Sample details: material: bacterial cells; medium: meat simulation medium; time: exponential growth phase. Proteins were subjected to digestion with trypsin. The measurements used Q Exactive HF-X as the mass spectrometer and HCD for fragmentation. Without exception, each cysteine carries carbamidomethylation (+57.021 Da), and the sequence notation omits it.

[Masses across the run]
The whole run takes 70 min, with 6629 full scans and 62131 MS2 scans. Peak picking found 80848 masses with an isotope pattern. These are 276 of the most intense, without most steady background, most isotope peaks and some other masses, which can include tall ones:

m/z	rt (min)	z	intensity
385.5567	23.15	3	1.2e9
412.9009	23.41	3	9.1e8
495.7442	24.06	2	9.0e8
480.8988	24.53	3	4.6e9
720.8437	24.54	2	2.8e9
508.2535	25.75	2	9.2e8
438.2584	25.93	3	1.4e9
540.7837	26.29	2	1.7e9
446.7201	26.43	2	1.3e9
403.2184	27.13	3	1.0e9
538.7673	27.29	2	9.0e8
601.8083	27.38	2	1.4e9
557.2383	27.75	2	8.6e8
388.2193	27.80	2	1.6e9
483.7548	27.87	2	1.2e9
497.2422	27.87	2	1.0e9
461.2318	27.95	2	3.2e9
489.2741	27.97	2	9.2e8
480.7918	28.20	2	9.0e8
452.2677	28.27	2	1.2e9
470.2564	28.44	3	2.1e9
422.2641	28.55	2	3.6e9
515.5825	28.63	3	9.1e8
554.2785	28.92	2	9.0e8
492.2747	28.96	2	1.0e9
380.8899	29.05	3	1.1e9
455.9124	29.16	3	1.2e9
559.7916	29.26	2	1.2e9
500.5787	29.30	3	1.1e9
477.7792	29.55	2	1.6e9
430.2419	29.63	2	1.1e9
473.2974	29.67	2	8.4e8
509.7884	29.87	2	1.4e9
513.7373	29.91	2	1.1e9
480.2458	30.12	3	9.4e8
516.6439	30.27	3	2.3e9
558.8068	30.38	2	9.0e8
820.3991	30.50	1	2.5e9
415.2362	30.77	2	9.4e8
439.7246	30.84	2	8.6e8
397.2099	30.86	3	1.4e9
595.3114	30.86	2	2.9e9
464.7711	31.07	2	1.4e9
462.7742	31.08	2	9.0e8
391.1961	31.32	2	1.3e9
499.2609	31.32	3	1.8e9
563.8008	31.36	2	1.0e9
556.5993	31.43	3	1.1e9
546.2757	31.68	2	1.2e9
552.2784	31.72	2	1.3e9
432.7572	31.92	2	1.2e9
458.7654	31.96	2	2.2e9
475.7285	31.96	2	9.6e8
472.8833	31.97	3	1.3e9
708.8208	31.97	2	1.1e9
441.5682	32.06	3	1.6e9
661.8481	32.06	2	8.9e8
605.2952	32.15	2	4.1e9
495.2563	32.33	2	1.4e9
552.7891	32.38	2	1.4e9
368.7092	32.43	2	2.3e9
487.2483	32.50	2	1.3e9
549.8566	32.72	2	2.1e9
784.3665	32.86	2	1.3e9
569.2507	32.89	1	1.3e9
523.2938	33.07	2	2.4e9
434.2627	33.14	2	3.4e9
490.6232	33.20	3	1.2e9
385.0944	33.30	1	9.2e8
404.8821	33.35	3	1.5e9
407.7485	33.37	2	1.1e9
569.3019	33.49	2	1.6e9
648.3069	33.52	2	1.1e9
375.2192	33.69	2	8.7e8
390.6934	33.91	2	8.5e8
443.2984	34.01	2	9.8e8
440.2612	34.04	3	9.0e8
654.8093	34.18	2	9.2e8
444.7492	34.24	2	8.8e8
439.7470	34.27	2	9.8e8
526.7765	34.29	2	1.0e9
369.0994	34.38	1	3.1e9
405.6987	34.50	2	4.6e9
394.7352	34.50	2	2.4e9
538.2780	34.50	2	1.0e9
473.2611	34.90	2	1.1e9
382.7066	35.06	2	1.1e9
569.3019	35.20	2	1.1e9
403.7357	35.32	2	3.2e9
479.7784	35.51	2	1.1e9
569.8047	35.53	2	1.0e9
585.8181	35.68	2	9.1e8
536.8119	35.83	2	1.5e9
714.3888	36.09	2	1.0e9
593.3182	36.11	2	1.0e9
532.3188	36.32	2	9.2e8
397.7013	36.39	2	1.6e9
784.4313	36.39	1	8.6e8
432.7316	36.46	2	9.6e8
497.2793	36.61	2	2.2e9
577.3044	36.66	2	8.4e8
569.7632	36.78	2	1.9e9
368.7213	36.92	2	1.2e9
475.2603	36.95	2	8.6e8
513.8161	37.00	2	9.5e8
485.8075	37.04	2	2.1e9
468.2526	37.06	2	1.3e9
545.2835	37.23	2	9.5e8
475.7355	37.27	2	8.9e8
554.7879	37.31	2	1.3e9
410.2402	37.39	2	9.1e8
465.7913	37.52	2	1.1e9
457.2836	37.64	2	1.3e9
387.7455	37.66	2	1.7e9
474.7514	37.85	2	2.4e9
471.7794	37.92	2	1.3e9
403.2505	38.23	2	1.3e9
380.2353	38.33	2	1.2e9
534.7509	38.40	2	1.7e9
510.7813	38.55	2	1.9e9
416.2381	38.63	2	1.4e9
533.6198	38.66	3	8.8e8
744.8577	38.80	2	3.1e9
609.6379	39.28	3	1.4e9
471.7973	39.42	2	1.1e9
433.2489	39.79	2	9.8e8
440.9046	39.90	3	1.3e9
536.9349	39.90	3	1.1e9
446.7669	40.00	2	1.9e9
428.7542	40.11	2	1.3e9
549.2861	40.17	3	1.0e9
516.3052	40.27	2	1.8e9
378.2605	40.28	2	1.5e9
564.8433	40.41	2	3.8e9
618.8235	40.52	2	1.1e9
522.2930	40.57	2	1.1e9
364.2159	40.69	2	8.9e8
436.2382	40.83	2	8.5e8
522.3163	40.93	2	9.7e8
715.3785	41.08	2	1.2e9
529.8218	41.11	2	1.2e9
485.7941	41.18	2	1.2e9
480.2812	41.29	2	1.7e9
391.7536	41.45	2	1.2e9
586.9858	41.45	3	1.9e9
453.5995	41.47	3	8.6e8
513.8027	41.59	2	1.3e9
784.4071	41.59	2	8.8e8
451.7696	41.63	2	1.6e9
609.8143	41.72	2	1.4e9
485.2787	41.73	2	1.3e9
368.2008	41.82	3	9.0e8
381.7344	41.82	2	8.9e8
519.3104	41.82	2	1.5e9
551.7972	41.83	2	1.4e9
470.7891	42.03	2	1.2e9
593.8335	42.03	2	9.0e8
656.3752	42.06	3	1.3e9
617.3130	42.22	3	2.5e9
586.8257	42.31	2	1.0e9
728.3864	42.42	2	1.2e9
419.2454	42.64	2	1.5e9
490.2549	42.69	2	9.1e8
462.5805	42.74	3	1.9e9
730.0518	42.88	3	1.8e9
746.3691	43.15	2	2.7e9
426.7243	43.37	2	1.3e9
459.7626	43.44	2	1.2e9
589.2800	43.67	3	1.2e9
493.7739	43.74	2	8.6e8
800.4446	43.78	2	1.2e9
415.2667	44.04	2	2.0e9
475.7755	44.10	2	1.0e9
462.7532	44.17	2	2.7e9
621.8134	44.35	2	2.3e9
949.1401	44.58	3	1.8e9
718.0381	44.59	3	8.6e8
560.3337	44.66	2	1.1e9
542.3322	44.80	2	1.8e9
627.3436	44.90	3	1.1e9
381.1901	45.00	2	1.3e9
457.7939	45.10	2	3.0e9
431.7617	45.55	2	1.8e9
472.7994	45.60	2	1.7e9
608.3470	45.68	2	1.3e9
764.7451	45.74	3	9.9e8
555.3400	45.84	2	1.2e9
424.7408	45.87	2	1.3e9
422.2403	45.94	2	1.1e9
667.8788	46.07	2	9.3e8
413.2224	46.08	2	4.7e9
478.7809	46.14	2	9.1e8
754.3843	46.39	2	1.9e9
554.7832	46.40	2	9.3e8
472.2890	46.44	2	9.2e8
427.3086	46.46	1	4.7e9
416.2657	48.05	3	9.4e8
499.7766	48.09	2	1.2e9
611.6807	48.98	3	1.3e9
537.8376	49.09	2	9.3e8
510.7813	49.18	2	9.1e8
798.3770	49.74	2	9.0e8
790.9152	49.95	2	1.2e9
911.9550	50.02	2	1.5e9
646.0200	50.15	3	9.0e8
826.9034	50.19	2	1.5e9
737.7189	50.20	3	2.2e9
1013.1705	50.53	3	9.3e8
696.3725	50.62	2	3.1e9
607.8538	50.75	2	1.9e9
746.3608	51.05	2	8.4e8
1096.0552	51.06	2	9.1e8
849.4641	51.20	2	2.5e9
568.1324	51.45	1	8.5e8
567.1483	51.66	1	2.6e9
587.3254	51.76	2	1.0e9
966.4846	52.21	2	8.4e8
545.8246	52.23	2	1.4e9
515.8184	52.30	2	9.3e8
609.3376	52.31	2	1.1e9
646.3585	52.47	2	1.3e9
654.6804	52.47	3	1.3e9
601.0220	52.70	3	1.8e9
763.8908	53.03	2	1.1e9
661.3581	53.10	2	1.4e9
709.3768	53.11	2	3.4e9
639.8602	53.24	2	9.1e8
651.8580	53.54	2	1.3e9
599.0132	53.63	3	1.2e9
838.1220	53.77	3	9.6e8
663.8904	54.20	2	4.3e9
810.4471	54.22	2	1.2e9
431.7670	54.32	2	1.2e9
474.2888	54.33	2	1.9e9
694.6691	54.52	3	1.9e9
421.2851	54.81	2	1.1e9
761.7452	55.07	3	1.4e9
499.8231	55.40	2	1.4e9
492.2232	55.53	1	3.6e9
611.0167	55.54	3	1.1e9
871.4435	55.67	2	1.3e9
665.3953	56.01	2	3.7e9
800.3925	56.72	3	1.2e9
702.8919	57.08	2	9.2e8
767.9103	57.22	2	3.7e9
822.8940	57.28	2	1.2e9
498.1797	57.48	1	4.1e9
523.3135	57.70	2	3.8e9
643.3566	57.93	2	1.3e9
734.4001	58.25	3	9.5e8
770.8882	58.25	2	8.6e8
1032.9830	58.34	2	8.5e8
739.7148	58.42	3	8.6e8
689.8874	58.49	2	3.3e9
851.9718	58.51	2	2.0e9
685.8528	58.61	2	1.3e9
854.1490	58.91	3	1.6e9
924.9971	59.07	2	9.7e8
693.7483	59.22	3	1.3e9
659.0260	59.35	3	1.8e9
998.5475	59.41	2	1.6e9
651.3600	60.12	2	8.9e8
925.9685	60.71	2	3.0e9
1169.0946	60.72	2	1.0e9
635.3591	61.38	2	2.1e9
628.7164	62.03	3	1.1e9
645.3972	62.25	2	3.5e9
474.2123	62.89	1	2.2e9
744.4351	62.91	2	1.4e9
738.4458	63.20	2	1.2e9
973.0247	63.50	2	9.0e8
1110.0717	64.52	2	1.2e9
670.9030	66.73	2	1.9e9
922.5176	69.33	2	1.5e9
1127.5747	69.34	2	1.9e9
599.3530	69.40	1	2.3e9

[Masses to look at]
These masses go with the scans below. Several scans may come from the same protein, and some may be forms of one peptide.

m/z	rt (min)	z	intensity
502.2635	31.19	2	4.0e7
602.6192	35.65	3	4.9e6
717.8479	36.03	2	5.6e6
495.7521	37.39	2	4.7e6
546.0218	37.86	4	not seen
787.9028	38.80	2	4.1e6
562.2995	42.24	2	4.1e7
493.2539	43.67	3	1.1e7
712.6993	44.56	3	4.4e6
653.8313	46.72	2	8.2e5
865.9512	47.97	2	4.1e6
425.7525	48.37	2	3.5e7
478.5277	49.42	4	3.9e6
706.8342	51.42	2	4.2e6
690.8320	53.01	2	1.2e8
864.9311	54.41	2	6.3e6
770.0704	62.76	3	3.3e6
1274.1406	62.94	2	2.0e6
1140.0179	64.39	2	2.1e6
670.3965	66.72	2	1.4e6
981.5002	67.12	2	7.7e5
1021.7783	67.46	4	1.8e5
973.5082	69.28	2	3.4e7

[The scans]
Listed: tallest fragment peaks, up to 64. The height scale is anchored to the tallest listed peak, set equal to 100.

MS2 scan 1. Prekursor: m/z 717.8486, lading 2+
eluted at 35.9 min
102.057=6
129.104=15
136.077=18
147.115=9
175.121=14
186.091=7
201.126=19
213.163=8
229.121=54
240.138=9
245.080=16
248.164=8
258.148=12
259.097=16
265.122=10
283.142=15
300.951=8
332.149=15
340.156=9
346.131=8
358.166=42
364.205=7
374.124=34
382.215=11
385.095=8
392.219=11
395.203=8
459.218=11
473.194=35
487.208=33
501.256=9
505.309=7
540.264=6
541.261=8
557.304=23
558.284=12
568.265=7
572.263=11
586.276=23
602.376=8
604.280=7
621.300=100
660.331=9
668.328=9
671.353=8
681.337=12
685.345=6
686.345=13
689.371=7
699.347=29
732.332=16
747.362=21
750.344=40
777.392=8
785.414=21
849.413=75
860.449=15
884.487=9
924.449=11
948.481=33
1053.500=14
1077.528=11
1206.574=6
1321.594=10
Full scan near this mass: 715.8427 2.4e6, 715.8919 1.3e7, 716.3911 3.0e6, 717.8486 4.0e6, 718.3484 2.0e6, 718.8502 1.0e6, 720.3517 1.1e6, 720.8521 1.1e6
Best candidate: IDEEVVEPEM(+15.99)TK, 99%
Protein: Replication initiation control protein YabA (yabA, A0AAW9K5B2)
Assigned peaks: 102.06 imm. E, 129.10 y1-H2O, 147.12 y1, 201.13 a2, 229.12 b2, 245.08 int(DE), 248.16 y2, 259.10 int(EE), 340.16 b3-H2O, 358.17 b3, 374.12 int(DEE), 395.20 y3, 459.22 a4, 473.19 int(DEEV), 487.21 b4, 557.30 y5-CH4SO, 558.28 a5, 568.27 b5-H2O, 586.28 b5, 604.28 y5-NH3, 621.30 y5, 685.35 b6, 686.35 y6-CH4SO, 732.33 y6-H2O, 750.34 y6, 785.41 y7-CH4SO, 849.41 y7, 884.49 y8-CH4SO, 948.48 y8, 1077.53 y9, 1206.57 y10, 1321.59 y11

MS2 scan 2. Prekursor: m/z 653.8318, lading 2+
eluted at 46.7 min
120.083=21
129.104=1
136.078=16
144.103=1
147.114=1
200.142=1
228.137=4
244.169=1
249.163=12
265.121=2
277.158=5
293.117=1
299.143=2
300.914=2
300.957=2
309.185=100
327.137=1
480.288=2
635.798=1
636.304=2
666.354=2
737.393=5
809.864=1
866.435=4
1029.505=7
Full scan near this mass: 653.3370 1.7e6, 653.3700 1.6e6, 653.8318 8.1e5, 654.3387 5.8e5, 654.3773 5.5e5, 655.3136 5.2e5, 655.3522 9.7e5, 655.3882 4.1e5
Best candidate: LYYEAGEFSVK isolated at M+1, 99%
Protein: Histidine phosphatase family protein (RAK27_10075, A0AAW9JU06)
Assigned peaks: 120.08 imm. F, 129.10 y1-H2O, 136.08 imm. Y, 147.11 y1, 249.16 a2, 277.16 b2, 480.29 y4, 666.35 y6, 737.39 y7, 866.44 y8, 1029.51 y9

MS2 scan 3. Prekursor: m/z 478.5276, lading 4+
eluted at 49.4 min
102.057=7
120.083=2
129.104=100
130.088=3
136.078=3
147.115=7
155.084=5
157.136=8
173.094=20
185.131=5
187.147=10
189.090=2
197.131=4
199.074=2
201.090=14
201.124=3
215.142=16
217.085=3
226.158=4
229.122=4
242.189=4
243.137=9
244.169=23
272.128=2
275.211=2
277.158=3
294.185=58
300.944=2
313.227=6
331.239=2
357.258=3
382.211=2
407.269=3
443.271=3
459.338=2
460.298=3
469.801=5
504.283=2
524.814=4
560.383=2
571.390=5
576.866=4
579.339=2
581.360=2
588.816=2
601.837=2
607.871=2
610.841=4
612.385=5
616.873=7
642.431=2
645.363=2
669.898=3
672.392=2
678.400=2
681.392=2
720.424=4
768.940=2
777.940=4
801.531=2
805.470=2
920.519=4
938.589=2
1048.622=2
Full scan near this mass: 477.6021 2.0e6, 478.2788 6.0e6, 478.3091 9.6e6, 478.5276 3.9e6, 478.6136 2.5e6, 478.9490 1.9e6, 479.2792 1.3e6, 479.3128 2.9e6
Best candidate: LELDTDATLHQITALKK isolated at M+1, 99%
Protein: Replication initiation control protein YabA (yabA, A0AAW9K5B2)
Assigned peaks: 102.06 imm. E, 129.10 y1-H2O, 130.09 y1-NH3, 147.12 y1, 215.14 a2, 243.14 b2, 275.21 y2, 459.34 y4, 469.80 y8++, 560.38 y5, 576.87 y10++, 612.39 y11++, 669.90 y12++, 720.42 y13++, 768.94 y14-H2O++, 777.94 y14++, 801.53 y7, 938.59 y8

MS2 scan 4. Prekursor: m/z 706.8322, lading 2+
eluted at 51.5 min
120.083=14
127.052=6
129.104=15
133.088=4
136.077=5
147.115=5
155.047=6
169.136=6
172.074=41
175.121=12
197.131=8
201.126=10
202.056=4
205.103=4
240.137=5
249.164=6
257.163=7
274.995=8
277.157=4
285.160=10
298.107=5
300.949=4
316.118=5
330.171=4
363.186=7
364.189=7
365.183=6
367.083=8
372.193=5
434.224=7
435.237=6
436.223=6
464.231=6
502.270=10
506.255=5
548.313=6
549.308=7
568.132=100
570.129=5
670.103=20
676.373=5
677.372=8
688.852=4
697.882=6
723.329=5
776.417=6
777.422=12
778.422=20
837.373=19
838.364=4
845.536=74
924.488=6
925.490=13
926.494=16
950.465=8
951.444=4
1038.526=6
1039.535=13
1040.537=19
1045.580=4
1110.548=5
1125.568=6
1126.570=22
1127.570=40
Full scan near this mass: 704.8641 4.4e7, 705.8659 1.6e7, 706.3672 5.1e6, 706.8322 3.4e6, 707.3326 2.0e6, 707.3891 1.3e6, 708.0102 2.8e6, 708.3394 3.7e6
Best candidate: EADFINCVAW(+31.99)R, 40%; alternatively something else, 60%
Protein: Single-stranded DNA-binding protein (ssb, A0AAW9KC82), if the peptide is right
Assigned peaks: 120.08 imm. F, 175.12 y1, 298.11 b3-H2O, 316.12 b3, 464.23 y3, 723.33 y5, 837.37 y6, 950.47 y7

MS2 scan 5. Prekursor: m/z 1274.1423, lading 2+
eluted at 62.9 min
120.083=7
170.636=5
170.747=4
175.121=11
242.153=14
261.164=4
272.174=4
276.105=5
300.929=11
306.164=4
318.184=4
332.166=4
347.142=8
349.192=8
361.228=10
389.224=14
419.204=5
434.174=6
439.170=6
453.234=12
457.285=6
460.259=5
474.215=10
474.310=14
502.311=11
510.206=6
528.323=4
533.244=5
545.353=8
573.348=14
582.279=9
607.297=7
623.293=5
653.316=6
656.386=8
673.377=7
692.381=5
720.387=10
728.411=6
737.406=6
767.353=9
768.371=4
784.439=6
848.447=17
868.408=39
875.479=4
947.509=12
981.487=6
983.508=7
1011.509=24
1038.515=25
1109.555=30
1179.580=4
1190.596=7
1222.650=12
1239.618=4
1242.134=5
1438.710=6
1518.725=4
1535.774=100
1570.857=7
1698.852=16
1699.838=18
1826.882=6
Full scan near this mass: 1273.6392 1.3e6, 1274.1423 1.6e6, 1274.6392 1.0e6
Best candidate: AGLFLAM(+15.99)QYPSEIAGITNAEFMR isolated at M+1, 90%
Protein: Fe-S cluster assembly ATPase SufC (sufC, A0AAW9K147)
Assigned peaks: 120.08 imm. F, 175.12 y1, 242.15 b3, 261.16 int(LF), 276.11 int(M(+15.99)Q), 306.16 y2, 318.18 int(GLF), 332.17 int(LAM(+15.99)), 347.14 int(AM(+15.99)Q), 361.23 a4, 389.22 b4, 439.17 int(M(+15.99)QY), 453.23 y3, 474.31 a5, 502.31 b5, 510.21 int(AM(+15.99)QY), 545.35 a6, 573.35 b6, 582.28 y4, 653.32 y5, 656.39 b7-CH4SO, 720.39 b7, 767.35 y6, 848.45 b8, 868.41 y7, 947.51 b9-CH4SO, 981.49 y8, 983.51 a9, 1011.51 b9, 1038.52 y9, 1109.56 y10, 1222.65 y11, 1438.71 y13, 1518.73 y14-NH3, 1535.77 y14, 1698.85 y15, 1826.88 y16

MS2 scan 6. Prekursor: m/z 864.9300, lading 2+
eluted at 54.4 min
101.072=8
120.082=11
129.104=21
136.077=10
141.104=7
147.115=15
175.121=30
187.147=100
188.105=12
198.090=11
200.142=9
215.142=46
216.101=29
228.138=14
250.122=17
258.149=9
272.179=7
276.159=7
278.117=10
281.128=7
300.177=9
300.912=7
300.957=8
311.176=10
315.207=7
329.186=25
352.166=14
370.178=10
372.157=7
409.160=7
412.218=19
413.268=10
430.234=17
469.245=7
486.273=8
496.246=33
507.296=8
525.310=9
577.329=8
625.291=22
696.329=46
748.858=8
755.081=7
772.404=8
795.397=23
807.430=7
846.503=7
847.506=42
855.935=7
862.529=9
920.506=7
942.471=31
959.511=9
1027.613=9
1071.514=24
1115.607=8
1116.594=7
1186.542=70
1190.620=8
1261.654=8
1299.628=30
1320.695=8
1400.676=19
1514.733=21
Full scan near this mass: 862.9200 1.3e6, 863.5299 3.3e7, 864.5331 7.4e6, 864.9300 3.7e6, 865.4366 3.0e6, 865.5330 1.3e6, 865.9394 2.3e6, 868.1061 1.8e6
Best candidate: TLNTLDEFVAEGYEK, 99%
Protein: Helix-turn-helix transcriptional regulator (RAK27_02745, A0AAW9JPQ9)
Assigned peaks: 120.08 imm. F, 129.10 y1-H2O, 136.08 imm. Y, 147.12 y1, 187.15 a2, 188.11 int(NT-CO), 198.09 int(NT-H2O), 200.14 int(LN-CO), 215.14 b2, 216.10 int(NT), 228.14 int(LN), 258.15 y2-H2O, 276.16 y2, 311.18 b3-H2O, 329.19 b3, 430.23 b4, 496.25 y4, 525.31 b5-H2O, 625.29 y5, 696.33 y6, 748.86 y13-H2O++, 795.40 y7, 942.47 y8, 1071.51 y9, 1186.54 y10, 1299.63 y11, 1400.68 y12, 1514.73 y13

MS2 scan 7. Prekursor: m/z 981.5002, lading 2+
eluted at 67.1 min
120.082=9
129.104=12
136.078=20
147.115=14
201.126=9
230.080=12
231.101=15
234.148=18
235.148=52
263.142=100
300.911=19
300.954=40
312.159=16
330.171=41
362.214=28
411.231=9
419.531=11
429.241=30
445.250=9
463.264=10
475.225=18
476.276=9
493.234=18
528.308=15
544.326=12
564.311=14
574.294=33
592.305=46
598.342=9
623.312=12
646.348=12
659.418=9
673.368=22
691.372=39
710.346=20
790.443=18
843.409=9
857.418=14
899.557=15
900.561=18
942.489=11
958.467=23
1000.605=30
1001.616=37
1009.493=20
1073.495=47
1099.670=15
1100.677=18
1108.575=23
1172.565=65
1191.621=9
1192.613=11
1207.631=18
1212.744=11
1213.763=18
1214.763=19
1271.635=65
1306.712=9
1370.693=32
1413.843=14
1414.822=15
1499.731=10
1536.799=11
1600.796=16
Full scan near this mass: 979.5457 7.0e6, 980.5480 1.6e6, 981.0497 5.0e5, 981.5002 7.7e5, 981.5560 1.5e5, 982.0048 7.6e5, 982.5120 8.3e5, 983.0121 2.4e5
Best candidate: VYVTEVVVDTFSM(+15.99)LESK, 90%
Protein: Single-stranded DNA-binding protein (ssb, A0AAW9KC82)
Assigned peaks: 120.08 imm. F, 129.10 y1-H2O, 136.08 imm. Y, 147.12 y1, 201.13 int(VT), 231.10 int(TE), 234.15 y2, 235.15 a2, 263.14 b2, 312.16 int(VTE-H2O), 330.17 int(VTE), 362.21 b3, 429.24 int(VTEV), 445.25 b4-H2O, 463.26 b4, 476.28 y4, 493.23 int(YVTE), 564.31 a5, 574.29 b5-H2O, 592.31 b5, 623.31 y5, 646.35 y6-CH4SO, 673.37 b6-H2O, 691.37 b6, 710.35 y6, 790.44 b7, 857.42 y7, 958.47 y8, 1009.49 y9-CH4SO, 1073.50 y9, 1172.57 y10, 1207.63 y11-CH4SO, 1271.64 y11, 1306.71 y12-CH4SO, 1370.69 y12, 1499.73 y13, 1536.80 y14-CH4SO, 1600.80 y14

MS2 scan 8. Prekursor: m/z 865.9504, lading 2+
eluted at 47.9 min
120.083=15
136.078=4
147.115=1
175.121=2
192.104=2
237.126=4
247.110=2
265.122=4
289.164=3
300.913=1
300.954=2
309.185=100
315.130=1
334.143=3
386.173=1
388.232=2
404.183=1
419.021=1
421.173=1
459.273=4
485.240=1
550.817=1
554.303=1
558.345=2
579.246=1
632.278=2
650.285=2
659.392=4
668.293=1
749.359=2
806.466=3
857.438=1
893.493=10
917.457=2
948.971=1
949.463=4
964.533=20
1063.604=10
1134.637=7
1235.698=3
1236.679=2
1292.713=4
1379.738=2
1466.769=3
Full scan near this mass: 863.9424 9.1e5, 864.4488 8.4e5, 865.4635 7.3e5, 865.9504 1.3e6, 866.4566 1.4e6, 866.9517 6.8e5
Best candidate: YTSSGTAVASFTVAVNR, 99%
Protein: Single-stranded DNA-binding protein (ssb, A0AAW9KC82)
Assigned peaks: 120.08 imm. F, 136.08 imm. Y, 175.12 y1, 237.13 a2, 247.11 b2-H2O, 265.12 b2, 289.16 y2, 334.14 b3-H2O, 388.23 y3, 421.17 b4-H2O, 459.27 y4, 558.35 y5, 579.25 b6-H2O, 650.29 b7-H2O, 659.39 y6, 668.29 b7, 749.36 b8-H2O, 806.47 y7, 857.44 prec-NH3++, 893.49 y8, 964.53 y9, 1063.60 y10, 1134.64 y11, 1235.70 y12, 1292.71 y13, 1379.74 y14, 1466.77 y15

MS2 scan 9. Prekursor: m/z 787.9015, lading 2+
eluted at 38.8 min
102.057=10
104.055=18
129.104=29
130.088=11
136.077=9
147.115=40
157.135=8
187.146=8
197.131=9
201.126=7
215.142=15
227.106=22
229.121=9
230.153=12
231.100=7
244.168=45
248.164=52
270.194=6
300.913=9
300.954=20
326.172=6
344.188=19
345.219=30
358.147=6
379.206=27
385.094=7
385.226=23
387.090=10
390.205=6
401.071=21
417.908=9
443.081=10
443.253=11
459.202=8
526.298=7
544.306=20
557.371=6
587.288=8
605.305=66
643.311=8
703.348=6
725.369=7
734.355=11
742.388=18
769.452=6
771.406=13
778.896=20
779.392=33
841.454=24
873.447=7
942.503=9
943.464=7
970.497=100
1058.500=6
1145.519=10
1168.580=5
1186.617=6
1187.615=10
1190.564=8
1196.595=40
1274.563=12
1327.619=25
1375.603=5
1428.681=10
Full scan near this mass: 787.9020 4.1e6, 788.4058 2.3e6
Best candidate: RIDEEVVEPEMTK, 99%
Protein: Replication initiation control protein YabA (yabA, A0AAW9K5B2)
Assigned peaks: 102.06 imm. E, 104.06 imm. M, 129.10 y1-H2O, 130.09 y1-NH3, 147.12 y1, 201.13 int(ID-CO), 227.11 int(EP), 229.12 int(ID), 230.15 y2-H2O, 248.16 y2, 270.19 b2, 358.15 int(PEM), 379.21 y3, 385.23 b3, 587.29 y5-H2O, 605.31 y5, 643.31 b5, 734.36 y6, 742.39 b6, 778.90 prec-H2O++, 779.39 prec-NH3++, 841.45 b7, 942.50 a8, 970.50 b8, 1190.56 y10, 1196.60 b10, 1428.68 b12

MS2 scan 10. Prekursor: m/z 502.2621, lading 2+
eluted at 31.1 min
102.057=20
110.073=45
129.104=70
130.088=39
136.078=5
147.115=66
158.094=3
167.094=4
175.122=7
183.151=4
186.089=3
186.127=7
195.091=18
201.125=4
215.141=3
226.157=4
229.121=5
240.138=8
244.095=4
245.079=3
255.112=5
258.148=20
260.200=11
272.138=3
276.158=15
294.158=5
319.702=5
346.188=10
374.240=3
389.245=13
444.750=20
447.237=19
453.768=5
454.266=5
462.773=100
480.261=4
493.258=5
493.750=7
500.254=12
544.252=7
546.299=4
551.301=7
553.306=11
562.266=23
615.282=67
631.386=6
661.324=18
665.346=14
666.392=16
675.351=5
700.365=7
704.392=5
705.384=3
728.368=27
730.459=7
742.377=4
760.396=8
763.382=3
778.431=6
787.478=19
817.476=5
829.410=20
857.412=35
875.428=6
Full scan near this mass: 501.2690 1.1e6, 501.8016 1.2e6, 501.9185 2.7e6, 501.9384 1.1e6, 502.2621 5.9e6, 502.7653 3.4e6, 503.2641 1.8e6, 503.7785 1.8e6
Best candidate: DRLDDIEK, 99%
Protein: Replication initiation control protein YabA (yabA, A0AAW9K5B2)
Assigned peaks: 102.06 imm. E, 129.10 y1-H2O, 130.09 y1-NH3, 147.12 y1, 255.11 b2-NH3, 258.15 y2-H2O, 272.14 b2, 276.16 y2, 389.25 y3, 444.75 y7++, 493.26 prec-H2O++, 493.75 prec-NH3++, 500.25 b4, 615.28 b5, 728.37 b6, 857.41 b7
Probably mixed in: KVVEEDELDTGNR (3+, m/z 501.92): 175.12 y1, 346.19 y3, 447.24 y4, 562.27 y5, 675.35 y6, 700.37 b6, 829.41 b7

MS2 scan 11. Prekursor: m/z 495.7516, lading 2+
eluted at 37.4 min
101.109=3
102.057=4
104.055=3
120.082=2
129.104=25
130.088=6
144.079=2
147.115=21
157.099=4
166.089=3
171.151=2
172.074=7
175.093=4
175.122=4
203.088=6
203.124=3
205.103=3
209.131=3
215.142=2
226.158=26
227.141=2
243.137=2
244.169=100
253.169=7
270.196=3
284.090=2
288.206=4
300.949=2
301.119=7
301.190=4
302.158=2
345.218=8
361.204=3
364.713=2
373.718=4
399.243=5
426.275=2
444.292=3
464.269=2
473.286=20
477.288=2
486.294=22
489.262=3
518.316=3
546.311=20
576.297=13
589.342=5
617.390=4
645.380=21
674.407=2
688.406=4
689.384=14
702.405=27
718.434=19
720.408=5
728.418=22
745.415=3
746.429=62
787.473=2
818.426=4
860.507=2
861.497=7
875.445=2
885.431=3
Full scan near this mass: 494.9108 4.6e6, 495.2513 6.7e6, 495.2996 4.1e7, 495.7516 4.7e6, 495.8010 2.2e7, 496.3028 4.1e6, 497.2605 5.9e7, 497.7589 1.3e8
Best candidate: NGELSQWR isolated at M+1, 90%
Protein: DUF924 family protein (RAK27_09745, A0AAW9K5K9)
Assigned peaks: 102.06 imm. E, 144.08 a2, 172.07 b2, 175.12 y1, 284.09 b3-NH3, 301.12 b3, 361.20 y2, 489.26 y3, 576.30 y4, 689.38 y5, 818.43 y6, 875.45 y7

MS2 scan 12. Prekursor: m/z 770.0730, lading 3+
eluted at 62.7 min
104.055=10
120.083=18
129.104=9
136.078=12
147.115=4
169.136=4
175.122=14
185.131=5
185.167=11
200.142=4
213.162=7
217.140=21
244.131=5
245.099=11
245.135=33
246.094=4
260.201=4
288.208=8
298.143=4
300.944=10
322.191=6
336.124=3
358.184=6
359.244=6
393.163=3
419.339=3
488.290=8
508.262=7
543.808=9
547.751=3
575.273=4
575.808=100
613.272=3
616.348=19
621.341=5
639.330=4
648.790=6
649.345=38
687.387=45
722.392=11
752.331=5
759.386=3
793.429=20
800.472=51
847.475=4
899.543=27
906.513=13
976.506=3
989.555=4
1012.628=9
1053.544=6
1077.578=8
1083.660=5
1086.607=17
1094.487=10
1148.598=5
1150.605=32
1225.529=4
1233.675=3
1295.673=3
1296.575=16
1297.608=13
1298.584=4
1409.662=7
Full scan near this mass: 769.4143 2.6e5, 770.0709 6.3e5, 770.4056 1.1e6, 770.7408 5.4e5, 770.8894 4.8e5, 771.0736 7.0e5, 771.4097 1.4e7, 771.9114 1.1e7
Best candidate: DKPEAFAYDGMALVLAQEAIR, 99%
Protein: DUF924 family protein (RAK27_09745, A0AAW9K5K9)
Assigned peaks: 104.06 imm. M, 120.08 imm. F, 136.08 imm. Y, 175.12 y1, 244.13 b2, 288.21 y2, 298.14 int(PEA), 336.12 int(YDG), 359.24 y3, 488.29 y4, 547.75 b10++, 613.27 b11++, 616.35 y5, 648.79 b12++, 687.39 y6, 759.39 b7, 800.47 y7, 899.54 y8, 1012.63 y9, 1083.66 y10, 1094.49 b10, 1225.53 b11, 1296.58 b12, 1409.66 b13

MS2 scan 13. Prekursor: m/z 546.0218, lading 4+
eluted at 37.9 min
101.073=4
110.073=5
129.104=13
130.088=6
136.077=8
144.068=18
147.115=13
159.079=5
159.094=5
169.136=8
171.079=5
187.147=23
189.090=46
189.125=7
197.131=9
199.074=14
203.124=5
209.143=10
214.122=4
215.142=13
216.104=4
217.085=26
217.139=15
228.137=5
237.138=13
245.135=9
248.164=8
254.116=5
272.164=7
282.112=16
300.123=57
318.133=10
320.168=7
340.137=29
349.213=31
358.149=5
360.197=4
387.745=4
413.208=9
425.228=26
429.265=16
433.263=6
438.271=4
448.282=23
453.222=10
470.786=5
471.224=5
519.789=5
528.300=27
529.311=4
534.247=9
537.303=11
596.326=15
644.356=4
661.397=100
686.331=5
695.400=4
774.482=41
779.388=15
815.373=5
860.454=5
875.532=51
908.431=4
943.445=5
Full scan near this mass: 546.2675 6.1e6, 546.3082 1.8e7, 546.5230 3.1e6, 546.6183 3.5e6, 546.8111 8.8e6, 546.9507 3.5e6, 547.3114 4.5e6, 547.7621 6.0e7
Best candidate: no peptide assigned

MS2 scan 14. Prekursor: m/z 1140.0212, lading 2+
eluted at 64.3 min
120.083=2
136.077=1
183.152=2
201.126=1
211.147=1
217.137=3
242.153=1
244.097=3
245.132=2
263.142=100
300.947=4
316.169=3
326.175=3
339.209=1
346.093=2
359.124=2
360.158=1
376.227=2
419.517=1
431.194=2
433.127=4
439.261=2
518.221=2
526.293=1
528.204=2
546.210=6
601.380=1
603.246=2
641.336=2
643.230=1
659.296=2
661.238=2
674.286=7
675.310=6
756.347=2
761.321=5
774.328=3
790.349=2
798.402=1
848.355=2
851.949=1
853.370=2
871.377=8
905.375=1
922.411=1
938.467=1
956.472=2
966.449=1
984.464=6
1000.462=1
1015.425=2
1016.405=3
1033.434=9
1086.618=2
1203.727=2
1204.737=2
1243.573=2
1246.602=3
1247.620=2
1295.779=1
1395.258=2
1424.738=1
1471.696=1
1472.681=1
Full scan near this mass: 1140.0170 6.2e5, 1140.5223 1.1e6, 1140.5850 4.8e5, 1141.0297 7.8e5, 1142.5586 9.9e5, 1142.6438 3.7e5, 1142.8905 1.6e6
Best candidate: NEDPFASSGQPIDISDDDLPF, 99%
Protein: Single-stranded DNA-binding protein (ssb, A0AAW9KC82)
Assigned peaks: 120.08 imm. F, 183.15 int(PI-CO), 201.13 int(IS), 211.15 int(PI), 244.10 b2, 245.13 y2-H2O, 263.14 y2, 316.17 int(PFA), 326.18 int(PID), 339.21 int(QPI), 346.09 int(DDD), 359.12 b3, 360.16 int(DPF), 376.23 y3, 433.13 int(SDDD), 439.26 int(PIDI), 526.29 int(PIDIS), 603.25 b5, 674.29 b6, 761.32 b7, 848.36 b8, 905.38 b9, 1015.43 b10-H2O, 1016.41 b10-NH3, 1033.43 b10, 1243.57 b12, 1246.60 y11, 1471.70 b14

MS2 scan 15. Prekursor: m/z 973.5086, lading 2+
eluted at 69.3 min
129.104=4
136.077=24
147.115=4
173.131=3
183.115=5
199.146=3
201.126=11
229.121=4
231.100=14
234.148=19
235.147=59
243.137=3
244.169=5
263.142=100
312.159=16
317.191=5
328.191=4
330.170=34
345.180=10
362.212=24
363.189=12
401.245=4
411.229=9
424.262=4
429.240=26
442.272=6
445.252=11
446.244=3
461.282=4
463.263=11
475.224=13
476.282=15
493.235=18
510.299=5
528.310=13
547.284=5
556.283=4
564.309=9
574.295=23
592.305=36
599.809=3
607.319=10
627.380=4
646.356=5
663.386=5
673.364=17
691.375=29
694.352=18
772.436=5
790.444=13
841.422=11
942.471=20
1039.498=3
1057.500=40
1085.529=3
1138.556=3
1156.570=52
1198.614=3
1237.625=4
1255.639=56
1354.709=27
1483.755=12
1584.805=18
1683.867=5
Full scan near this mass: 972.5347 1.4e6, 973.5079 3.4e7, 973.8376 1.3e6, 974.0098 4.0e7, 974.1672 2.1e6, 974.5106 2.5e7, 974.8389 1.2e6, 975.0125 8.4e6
Against scan 7, the neutral mass is about 15.98 Da lighter. Recurring here: that scan's b3, b4, b5, b6, b7, y1, y2 and y4. Moved by the same mass: scan 7's y5 to 607.32, y6 to 694.35, y7 to 841.42, y8 to 942.47, y9 to 1057.50.
Best candidate: VYVTEVVVDTFSMLESK, 99%
Protein: Single-stranded DNA-binding protein (ssb, A0AAW9KC82)
Assigned peaks: 129.10 y1-H2O, 136.08 imm. Y, 147.12 y1, 173.13 int(VT-CO), 183.12 int(VT-H2O), 199.15 int(VV), 201.13 int(VT), 229.12 int(EV), 231.10 int(TE), 234.15 y2, 235.15 a2, 243.14 int(LE), 263.14 b2, 312.16 int(VTE-H2O), 328.19 int(EVV), 330.17 int(VTE), 345.18 y3-H2O, 362.21 b3, 363.19 y3, 429.24 int(VTEV), 445.25 b4-H2O, 463.26 b4, 476.28 y4, 493.24 int(YVTE), 564.31 a5, 574.30 b5-H2O, 592.31 b5, 607.32 y5, 673.36 b6-H2O, 691.38 b6, 694.35 y6, 772.44 b7-H2O, 790.44 b7, 841.42 y7, 942.47 y8, 1039.50 y9-H2O, 1057.50 y9, 1138.56 y10-H2O, 1156.57 y10, 1237.63 y11-H2O, 1255.64 y11, 1354.71 y12, 1483.76 y13, 1584.81 y14, 1683.87 y15

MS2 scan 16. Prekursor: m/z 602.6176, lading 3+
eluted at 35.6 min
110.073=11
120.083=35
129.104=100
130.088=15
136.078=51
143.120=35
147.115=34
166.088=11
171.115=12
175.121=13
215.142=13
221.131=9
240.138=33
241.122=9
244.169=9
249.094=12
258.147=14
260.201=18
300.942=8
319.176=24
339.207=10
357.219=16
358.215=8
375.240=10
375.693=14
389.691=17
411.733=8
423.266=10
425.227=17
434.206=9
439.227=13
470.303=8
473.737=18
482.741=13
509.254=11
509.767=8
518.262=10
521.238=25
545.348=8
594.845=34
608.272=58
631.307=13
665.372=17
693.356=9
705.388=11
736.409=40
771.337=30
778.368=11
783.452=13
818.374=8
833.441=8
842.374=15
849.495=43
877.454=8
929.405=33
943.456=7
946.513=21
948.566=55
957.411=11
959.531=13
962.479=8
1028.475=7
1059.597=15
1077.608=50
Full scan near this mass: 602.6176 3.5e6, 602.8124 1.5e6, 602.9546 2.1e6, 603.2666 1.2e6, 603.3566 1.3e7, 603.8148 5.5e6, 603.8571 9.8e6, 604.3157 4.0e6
Best candidate: GLADHHFVSAYSSDSGR, 99%
Protein: Histidine phosphatase family protein (RAK27_10075, A0AAW9JU06)
Assigned peaks: 110.07 imm. H, 120.08 imm. F, 136.08 imm. Y, 143.12 a2, 171.12 b2, 175.12 y1, 319.18 y3, 389.69 b7++, 434.21 y4, 439.23 b8++, 473.74 b9-H2O++, 482.74 b9++, 509.25 b10-H2O++, 518.26 b10++, 521.24 y5, 608.27 y6, 631.31 b6, 771.34 y7, 778.37 b7, 818.37 y15++, 842.37 y8, 929.41 y9, 1028.48 y10
Probably mixed in: KEVLANGAYLK (2+, m/z 603.36): 147.12 y1, 258.15 b2, 260.20 y2, 357.22 b3, 423.27 y3, 470.30 b4, 665.37 y6, 736.41 y7, 783.45 b8, 849.50 y8, 946.51 b9, 948.57 y9, 1059.60 b10, 1077.61 y10

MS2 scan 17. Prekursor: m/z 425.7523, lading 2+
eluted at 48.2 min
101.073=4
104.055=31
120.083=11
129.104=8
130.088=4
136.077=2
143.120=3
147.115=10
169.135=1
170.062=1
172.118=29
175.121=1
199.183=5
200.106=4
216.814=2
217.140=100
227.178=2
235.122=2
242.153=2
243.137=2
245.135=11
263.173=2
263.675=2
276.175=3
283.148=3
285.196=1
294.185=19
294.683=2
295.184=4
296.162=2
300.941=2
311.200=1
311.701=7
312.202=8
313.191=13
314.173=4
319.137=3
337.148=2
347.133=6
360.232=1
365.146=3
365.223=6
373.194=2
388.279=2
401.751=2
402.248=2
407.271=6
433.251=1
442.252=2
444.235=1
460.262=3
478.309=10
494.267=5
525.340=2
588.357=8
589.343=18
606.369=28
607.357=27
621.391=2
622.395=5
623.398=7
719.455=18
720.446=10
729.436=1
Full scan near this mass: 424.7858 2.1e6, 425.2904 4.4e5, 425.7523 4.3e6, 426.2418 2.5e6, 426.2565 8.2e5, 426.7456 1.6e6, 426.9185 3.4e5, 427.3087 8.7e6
Best candidate: MIQALFK, 99%
Protein: Ribosomal processing cysteine protease Prp (RAK27_16365, A0AAW9KDM4)
Assigned peaks: 101.07 imm. Q, 104.06 imm. M, 120.08 imm. F, 129.10 y1-H2O, 130.09 y1-NH3, 147.12 y1, 200.11 int(QA), 217.14 a2, 242.15 int(IQ), 245.14 b2, 276.18 y2-H2O, 294.19 y2, 313.19 int(IQA), 360.23 y6++, 373.19 b3, 407.27 y3, 444.24 b4, 460.26 int(QALF), 478.31 y4, 589.34 y5-NH3, 606.37 y5, 719.46 y6

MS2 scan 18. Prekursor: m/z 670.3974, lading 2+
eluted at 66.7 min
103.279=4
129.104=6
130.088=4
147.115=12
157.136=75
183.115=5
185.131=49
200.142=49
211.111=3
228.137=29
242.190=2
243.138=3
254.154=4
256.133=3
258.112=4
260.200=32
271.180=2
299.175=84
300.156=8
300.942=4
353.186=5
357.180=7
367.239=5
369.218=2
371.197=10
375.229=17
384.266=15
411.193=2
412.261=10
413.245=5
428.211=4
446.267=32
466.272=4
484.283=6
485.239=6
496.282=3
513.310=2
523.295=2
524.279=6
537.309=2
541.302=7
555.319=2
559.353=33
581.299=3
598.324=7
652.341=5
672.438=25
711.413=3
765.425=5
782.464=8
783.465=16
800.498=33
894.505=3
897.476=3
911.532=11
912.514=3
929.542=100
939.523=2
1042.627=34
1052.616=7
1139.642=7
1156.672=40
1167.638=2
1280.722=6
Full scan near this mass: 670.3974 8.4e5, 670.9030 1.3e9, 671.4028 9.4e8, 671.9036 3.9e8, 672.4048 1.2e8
Best candidate: none found

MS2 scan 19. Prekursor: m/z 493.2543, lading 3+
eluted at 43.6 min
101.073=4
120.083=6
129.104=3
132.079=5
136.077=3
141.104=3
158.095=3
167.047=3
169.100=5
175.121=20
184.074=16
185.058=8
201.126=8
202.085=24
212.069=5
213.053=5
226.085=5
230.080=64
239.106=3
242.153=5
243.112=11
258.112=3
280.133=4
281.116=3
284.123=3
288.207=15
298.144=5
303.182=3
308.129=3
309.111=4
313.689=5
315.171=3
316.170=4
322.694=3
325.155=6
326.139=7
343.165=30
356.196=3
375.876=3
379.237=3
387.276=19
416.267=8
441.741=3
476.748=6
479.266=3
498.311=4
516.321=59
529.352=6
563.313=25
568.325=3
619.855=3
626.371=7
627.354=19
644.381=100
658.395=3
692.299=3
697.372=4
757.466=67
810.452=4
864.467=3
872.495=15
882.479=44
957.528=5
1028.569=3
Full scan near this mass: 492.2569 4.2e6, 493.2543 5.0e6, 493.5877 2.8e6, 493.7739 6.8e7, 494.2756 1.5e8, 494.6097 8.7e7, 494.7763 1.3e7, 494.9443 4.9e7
Best candidate: KDDAFDQELLQR, 90%
Protein: DUF924 family protein (RAK27_09745, A0AAW9K5K9)
Assigned peaks: 101.07 imm. Q, 120.08 imm. F, 158.10 y1-NH3, 175.12 y1, 280.13 b5-H2O++, 303.18 y2, 416.27 y3, 529.35 y4, 658.40 y5, 692.30 b6
Probably mixed in: NDLQEVLR (2+, m/z 493.77): 230.08 b2, 288.21 y2, 343.17 b3, 387.28 y3, 516.32 y4, 644.38 y5, 757.47 y6, 872.50 y7

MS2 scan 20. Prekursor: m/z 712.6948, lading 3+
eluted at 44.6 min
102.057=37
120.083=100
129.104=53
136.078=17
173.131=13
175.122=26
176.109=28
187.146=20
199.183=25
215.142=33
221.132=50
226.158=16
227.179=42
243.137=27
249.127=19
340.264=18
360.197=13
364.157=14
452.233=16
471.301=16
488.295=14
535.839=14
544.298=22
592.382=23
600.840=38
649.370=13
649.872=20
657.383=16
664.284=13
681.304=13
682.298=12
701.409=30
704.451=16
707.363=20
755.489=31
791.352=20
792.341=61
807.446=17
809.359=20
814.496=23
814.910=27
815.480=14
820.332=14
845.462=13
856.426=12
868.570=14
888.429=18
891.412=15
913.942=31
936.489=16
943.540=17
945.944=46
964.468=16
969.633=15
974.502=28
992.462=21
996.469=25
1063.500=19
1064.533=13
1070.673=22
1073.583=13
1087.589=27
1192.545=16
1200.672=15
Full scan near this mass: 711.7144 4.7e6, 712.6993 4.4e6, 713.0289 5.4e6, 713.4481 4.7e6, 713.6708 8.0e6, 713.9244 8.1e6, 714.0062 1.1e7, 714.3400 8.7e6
Best candidate: no reliable match

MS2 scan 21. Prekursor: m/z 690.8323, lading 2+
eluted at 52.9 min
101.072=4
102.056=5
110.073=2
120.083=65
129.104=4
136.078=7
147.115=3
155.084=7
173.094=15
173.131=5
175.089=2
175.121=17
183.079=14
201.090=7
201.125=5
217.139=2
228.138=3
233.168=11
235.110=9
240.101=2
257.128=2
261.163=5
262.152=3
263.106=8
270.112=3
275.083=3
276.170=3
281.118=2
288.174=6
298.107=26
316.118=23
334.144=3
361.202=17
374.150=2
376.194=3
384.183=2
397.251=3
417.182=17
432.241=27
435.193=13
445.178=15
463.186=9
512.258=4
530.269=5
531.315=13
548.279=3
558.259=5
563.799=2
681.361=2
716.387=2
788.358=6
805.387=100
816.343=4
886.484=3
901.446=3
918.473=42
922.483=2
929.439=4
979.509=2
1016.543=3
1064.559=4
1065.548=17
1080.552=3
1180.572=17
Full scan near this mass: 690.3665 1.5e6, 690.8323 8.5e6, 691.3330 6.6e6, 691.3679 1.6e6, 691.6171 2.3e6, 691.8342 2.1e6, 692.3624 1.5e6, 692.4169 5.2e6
Best candidate: EADFINCVAWR, 99%
Protein: Single-stranded DNA-binding protein (ssb, A0AAW9KC82)
Assigned peaks: 102.06 a1, 120.08 imm. F, 173.09 a2, 175.12 y1, 183.08 b2-H2O, 201.09 b2, 228.14 int(IN), 233.17 int(FI-CO), 235.11 int(DF-CO), 261.16 int(FI), 263.11 int(DF), 275.08 int(NC), 298.11 b3-H2O, 316.12 b3, 334.14 int(ADF), 361.20 y2, 376.19 int(DFI), 432.24 y3, 435.19 a4, 445.18 b4-H2O, 463.19 b4, 531.32 y4, 558.26 b5-H2O, 788.36 y6-NH3, 805.39 y6, 901.45 y7-NH3, 918.47 y7, 1065.55 y8, 1180.57 y9

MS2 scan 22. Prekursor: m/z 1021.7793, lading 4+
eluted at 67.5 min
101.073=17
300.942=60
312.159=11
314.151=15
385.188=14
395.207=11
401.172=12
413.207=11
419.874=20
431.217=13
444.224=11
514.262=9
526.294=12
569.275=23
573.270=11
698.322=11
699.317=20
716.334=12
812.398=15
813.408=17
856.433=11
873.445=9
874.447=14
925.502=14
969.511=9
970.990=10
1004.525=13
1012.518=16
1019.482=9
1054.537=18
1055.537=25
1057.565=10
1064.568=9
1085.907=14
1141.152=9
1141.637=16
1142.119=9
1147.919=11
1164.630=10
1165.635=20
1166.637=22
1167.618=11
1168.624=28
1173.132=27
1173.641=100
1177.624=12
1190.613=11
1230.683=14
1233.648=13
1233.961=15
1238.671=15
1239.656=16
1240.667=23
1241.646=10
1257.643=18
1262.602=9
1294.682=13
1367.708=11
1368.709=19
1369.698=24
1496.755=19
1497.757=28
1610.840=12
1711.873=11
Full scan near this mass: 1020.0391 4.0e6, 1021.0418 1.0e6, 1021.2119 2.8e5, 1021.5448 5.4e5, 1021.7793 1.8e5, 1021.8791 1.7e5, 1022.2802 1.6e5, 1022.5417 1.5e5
Best candidate: no confident match

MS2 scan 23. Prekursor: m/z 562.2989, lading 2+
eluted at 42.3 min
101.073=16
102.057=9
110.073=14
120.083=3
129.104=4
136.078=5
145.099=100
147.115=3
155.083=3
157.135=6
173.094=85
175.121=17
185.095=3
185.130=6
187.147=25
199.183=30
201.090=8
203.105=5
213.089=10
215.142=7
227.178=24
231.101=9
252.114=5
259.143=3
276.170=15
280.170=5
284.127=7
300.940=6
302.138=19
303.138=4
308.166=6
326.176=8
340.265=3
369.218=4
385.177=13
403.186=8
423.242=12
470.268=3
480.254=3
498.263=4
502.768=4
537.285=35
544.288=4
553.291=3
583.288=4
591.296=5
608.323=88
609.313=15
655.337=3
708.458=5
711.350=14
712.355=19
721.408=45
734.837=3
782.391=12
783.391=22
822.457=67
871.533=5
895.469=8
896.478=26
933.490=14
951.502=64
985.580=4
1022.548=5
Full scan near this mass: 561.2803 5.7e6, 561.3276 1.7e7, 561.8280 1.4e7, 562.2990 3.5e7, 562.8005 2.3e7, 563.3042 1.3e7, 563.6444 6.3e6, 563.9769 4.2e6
Best candidate: TAETLANFTR, 99%
Protein: Single-stranded DNA-binding protein (ssb, A0AAW9KC82)
Assigned peaks: 102.06 imm. E, 120.08 imm. F, 145.10 a2, 155.08 b2-H2O, 157.14 int(LA-CO), 173.09 b2, 175.12 y1, 185.13 int(LA), 187.15 int(TL-CO), 201.09 int(AE), 203.11 int(ET-CO), 213.09 int(ET-H2O), 215.14 int(TL), 231.10 int(ET), 259.14 y2-NH3, 276.17 y2, 284.13 b3-H2O, 302.14 b3, 385.18 b4-H2O, 403.19 b4, 423.24 y3, 498.26 b5-H2O, 502.77 y9-H2O++, 537.29 y4, 553.29 prec-H2O++, 591.30 y5-NH3, 608.32 y5, 721.41 y6, 822.46 y7, 933.49 y8-H2O, 951.50 y8, 1022.55 y9
Probably mixed in: LIIAGASAYSR (2+, m/z 561.33): 227.18 b2, 340.27 b3, 583.29 y5, 711.35 y7, 782.39 y8, 895.47 y9

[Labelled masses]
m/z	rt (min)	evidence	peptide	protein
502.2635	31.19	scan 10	DRLDDIEK	yabA
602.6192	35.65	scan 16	GLADHHFVSAYSSDSGR	Histidine phosphatase family protein (A0AAW9JU06)
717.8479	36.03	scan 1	IDEEVVEPEM(+15.99)TK	yabA
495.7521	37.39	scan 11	NGELSQWR isolated at M+1	DUF924 family protein (A0AAW9K5K9)
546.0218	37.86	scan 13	not assigned	-
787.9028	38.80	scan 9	RIDEEVVEPEMTK	yabA
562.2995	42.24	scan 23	TAETLANFTR	ssb
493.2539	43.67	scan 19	KDDAFDQELLQR	DUF924 family protein (A0AAW9K5K9)
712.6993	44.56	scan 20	not assigned	-
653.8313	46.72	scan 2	LYYEAGEFSVK isolated at M+1	Histidine phosphatase family protein (A0AAW9JU06)
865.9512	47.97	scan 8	YTSSGTAVASFTVAVNR	ssb
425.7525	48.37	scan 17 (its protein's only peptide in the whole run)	MIQALFK	Ribosomal processing cysteine protease Prp (A0AAW9KDM4) (rests on one peptide)
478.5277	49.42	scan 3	LELDTDATLHQITALKK isolated at M+1	yabA
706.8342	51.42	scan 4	EADFINCVAW(+31.99)R (only a guess)	ssb, if the peptide is right
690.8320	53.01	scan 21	EADFINCVAWR	ssb
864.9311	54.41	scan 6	TLNTLDEFVAEGYEK	Helix-turn-helix transcriptional regulator (A0AAW9JPQ9)
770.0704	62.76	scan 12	DKPEAFAYDGMALVLAQEAIR	DUF924 family protein (A0AAW9K5K9)
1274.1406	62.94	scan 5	AGLFLAM(+15.99)QYPSEIAGITNAEFMR isolated at M+1	sufC
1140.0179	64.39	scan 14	NEDPFASSGQPIDISDDDLPF	ssb
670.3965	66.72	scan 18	not assigned	-
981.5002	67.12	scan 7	VYVTEVVVDTFSM(+15.99)LESK	ssb
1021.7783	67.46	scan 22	not assigned	-
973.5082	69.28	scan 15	VYVTEVVVDTFSMLESK	ssb

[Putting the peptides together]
- Scans 1, 3, 9 and 10: 4 peptides of Replication initiation control protein YabA (yabA, A0AAW9K5B2). These scans cover residues 13-29, 50-57 and 60-72 of its 115 residues.
- Scans 2 and 16: 2 peptides of Histidine phosphatase family protein (RAK27_10075, A0AAW9JU06). These scans cover residues 48-64 and 209-219 of its 228 residues.
- Scans 7, 8, 14, 15, 21 and 23: 5 peptides of Single-stranded DNA-binding protein (ssb, A0AAW9KC82). These scans cover residues 19-35, 45-55, 57-66, 90-106 and 163-183 of its 183 residues. Scan 4 may belong here too.
- Scans 11, 12 and 19: 3 peptides of DUF924 family protein (RAK27_09745, A0AAW9K5K9). These scans cover residues 22-33, 43-50 and 73-93 of its 179 residues.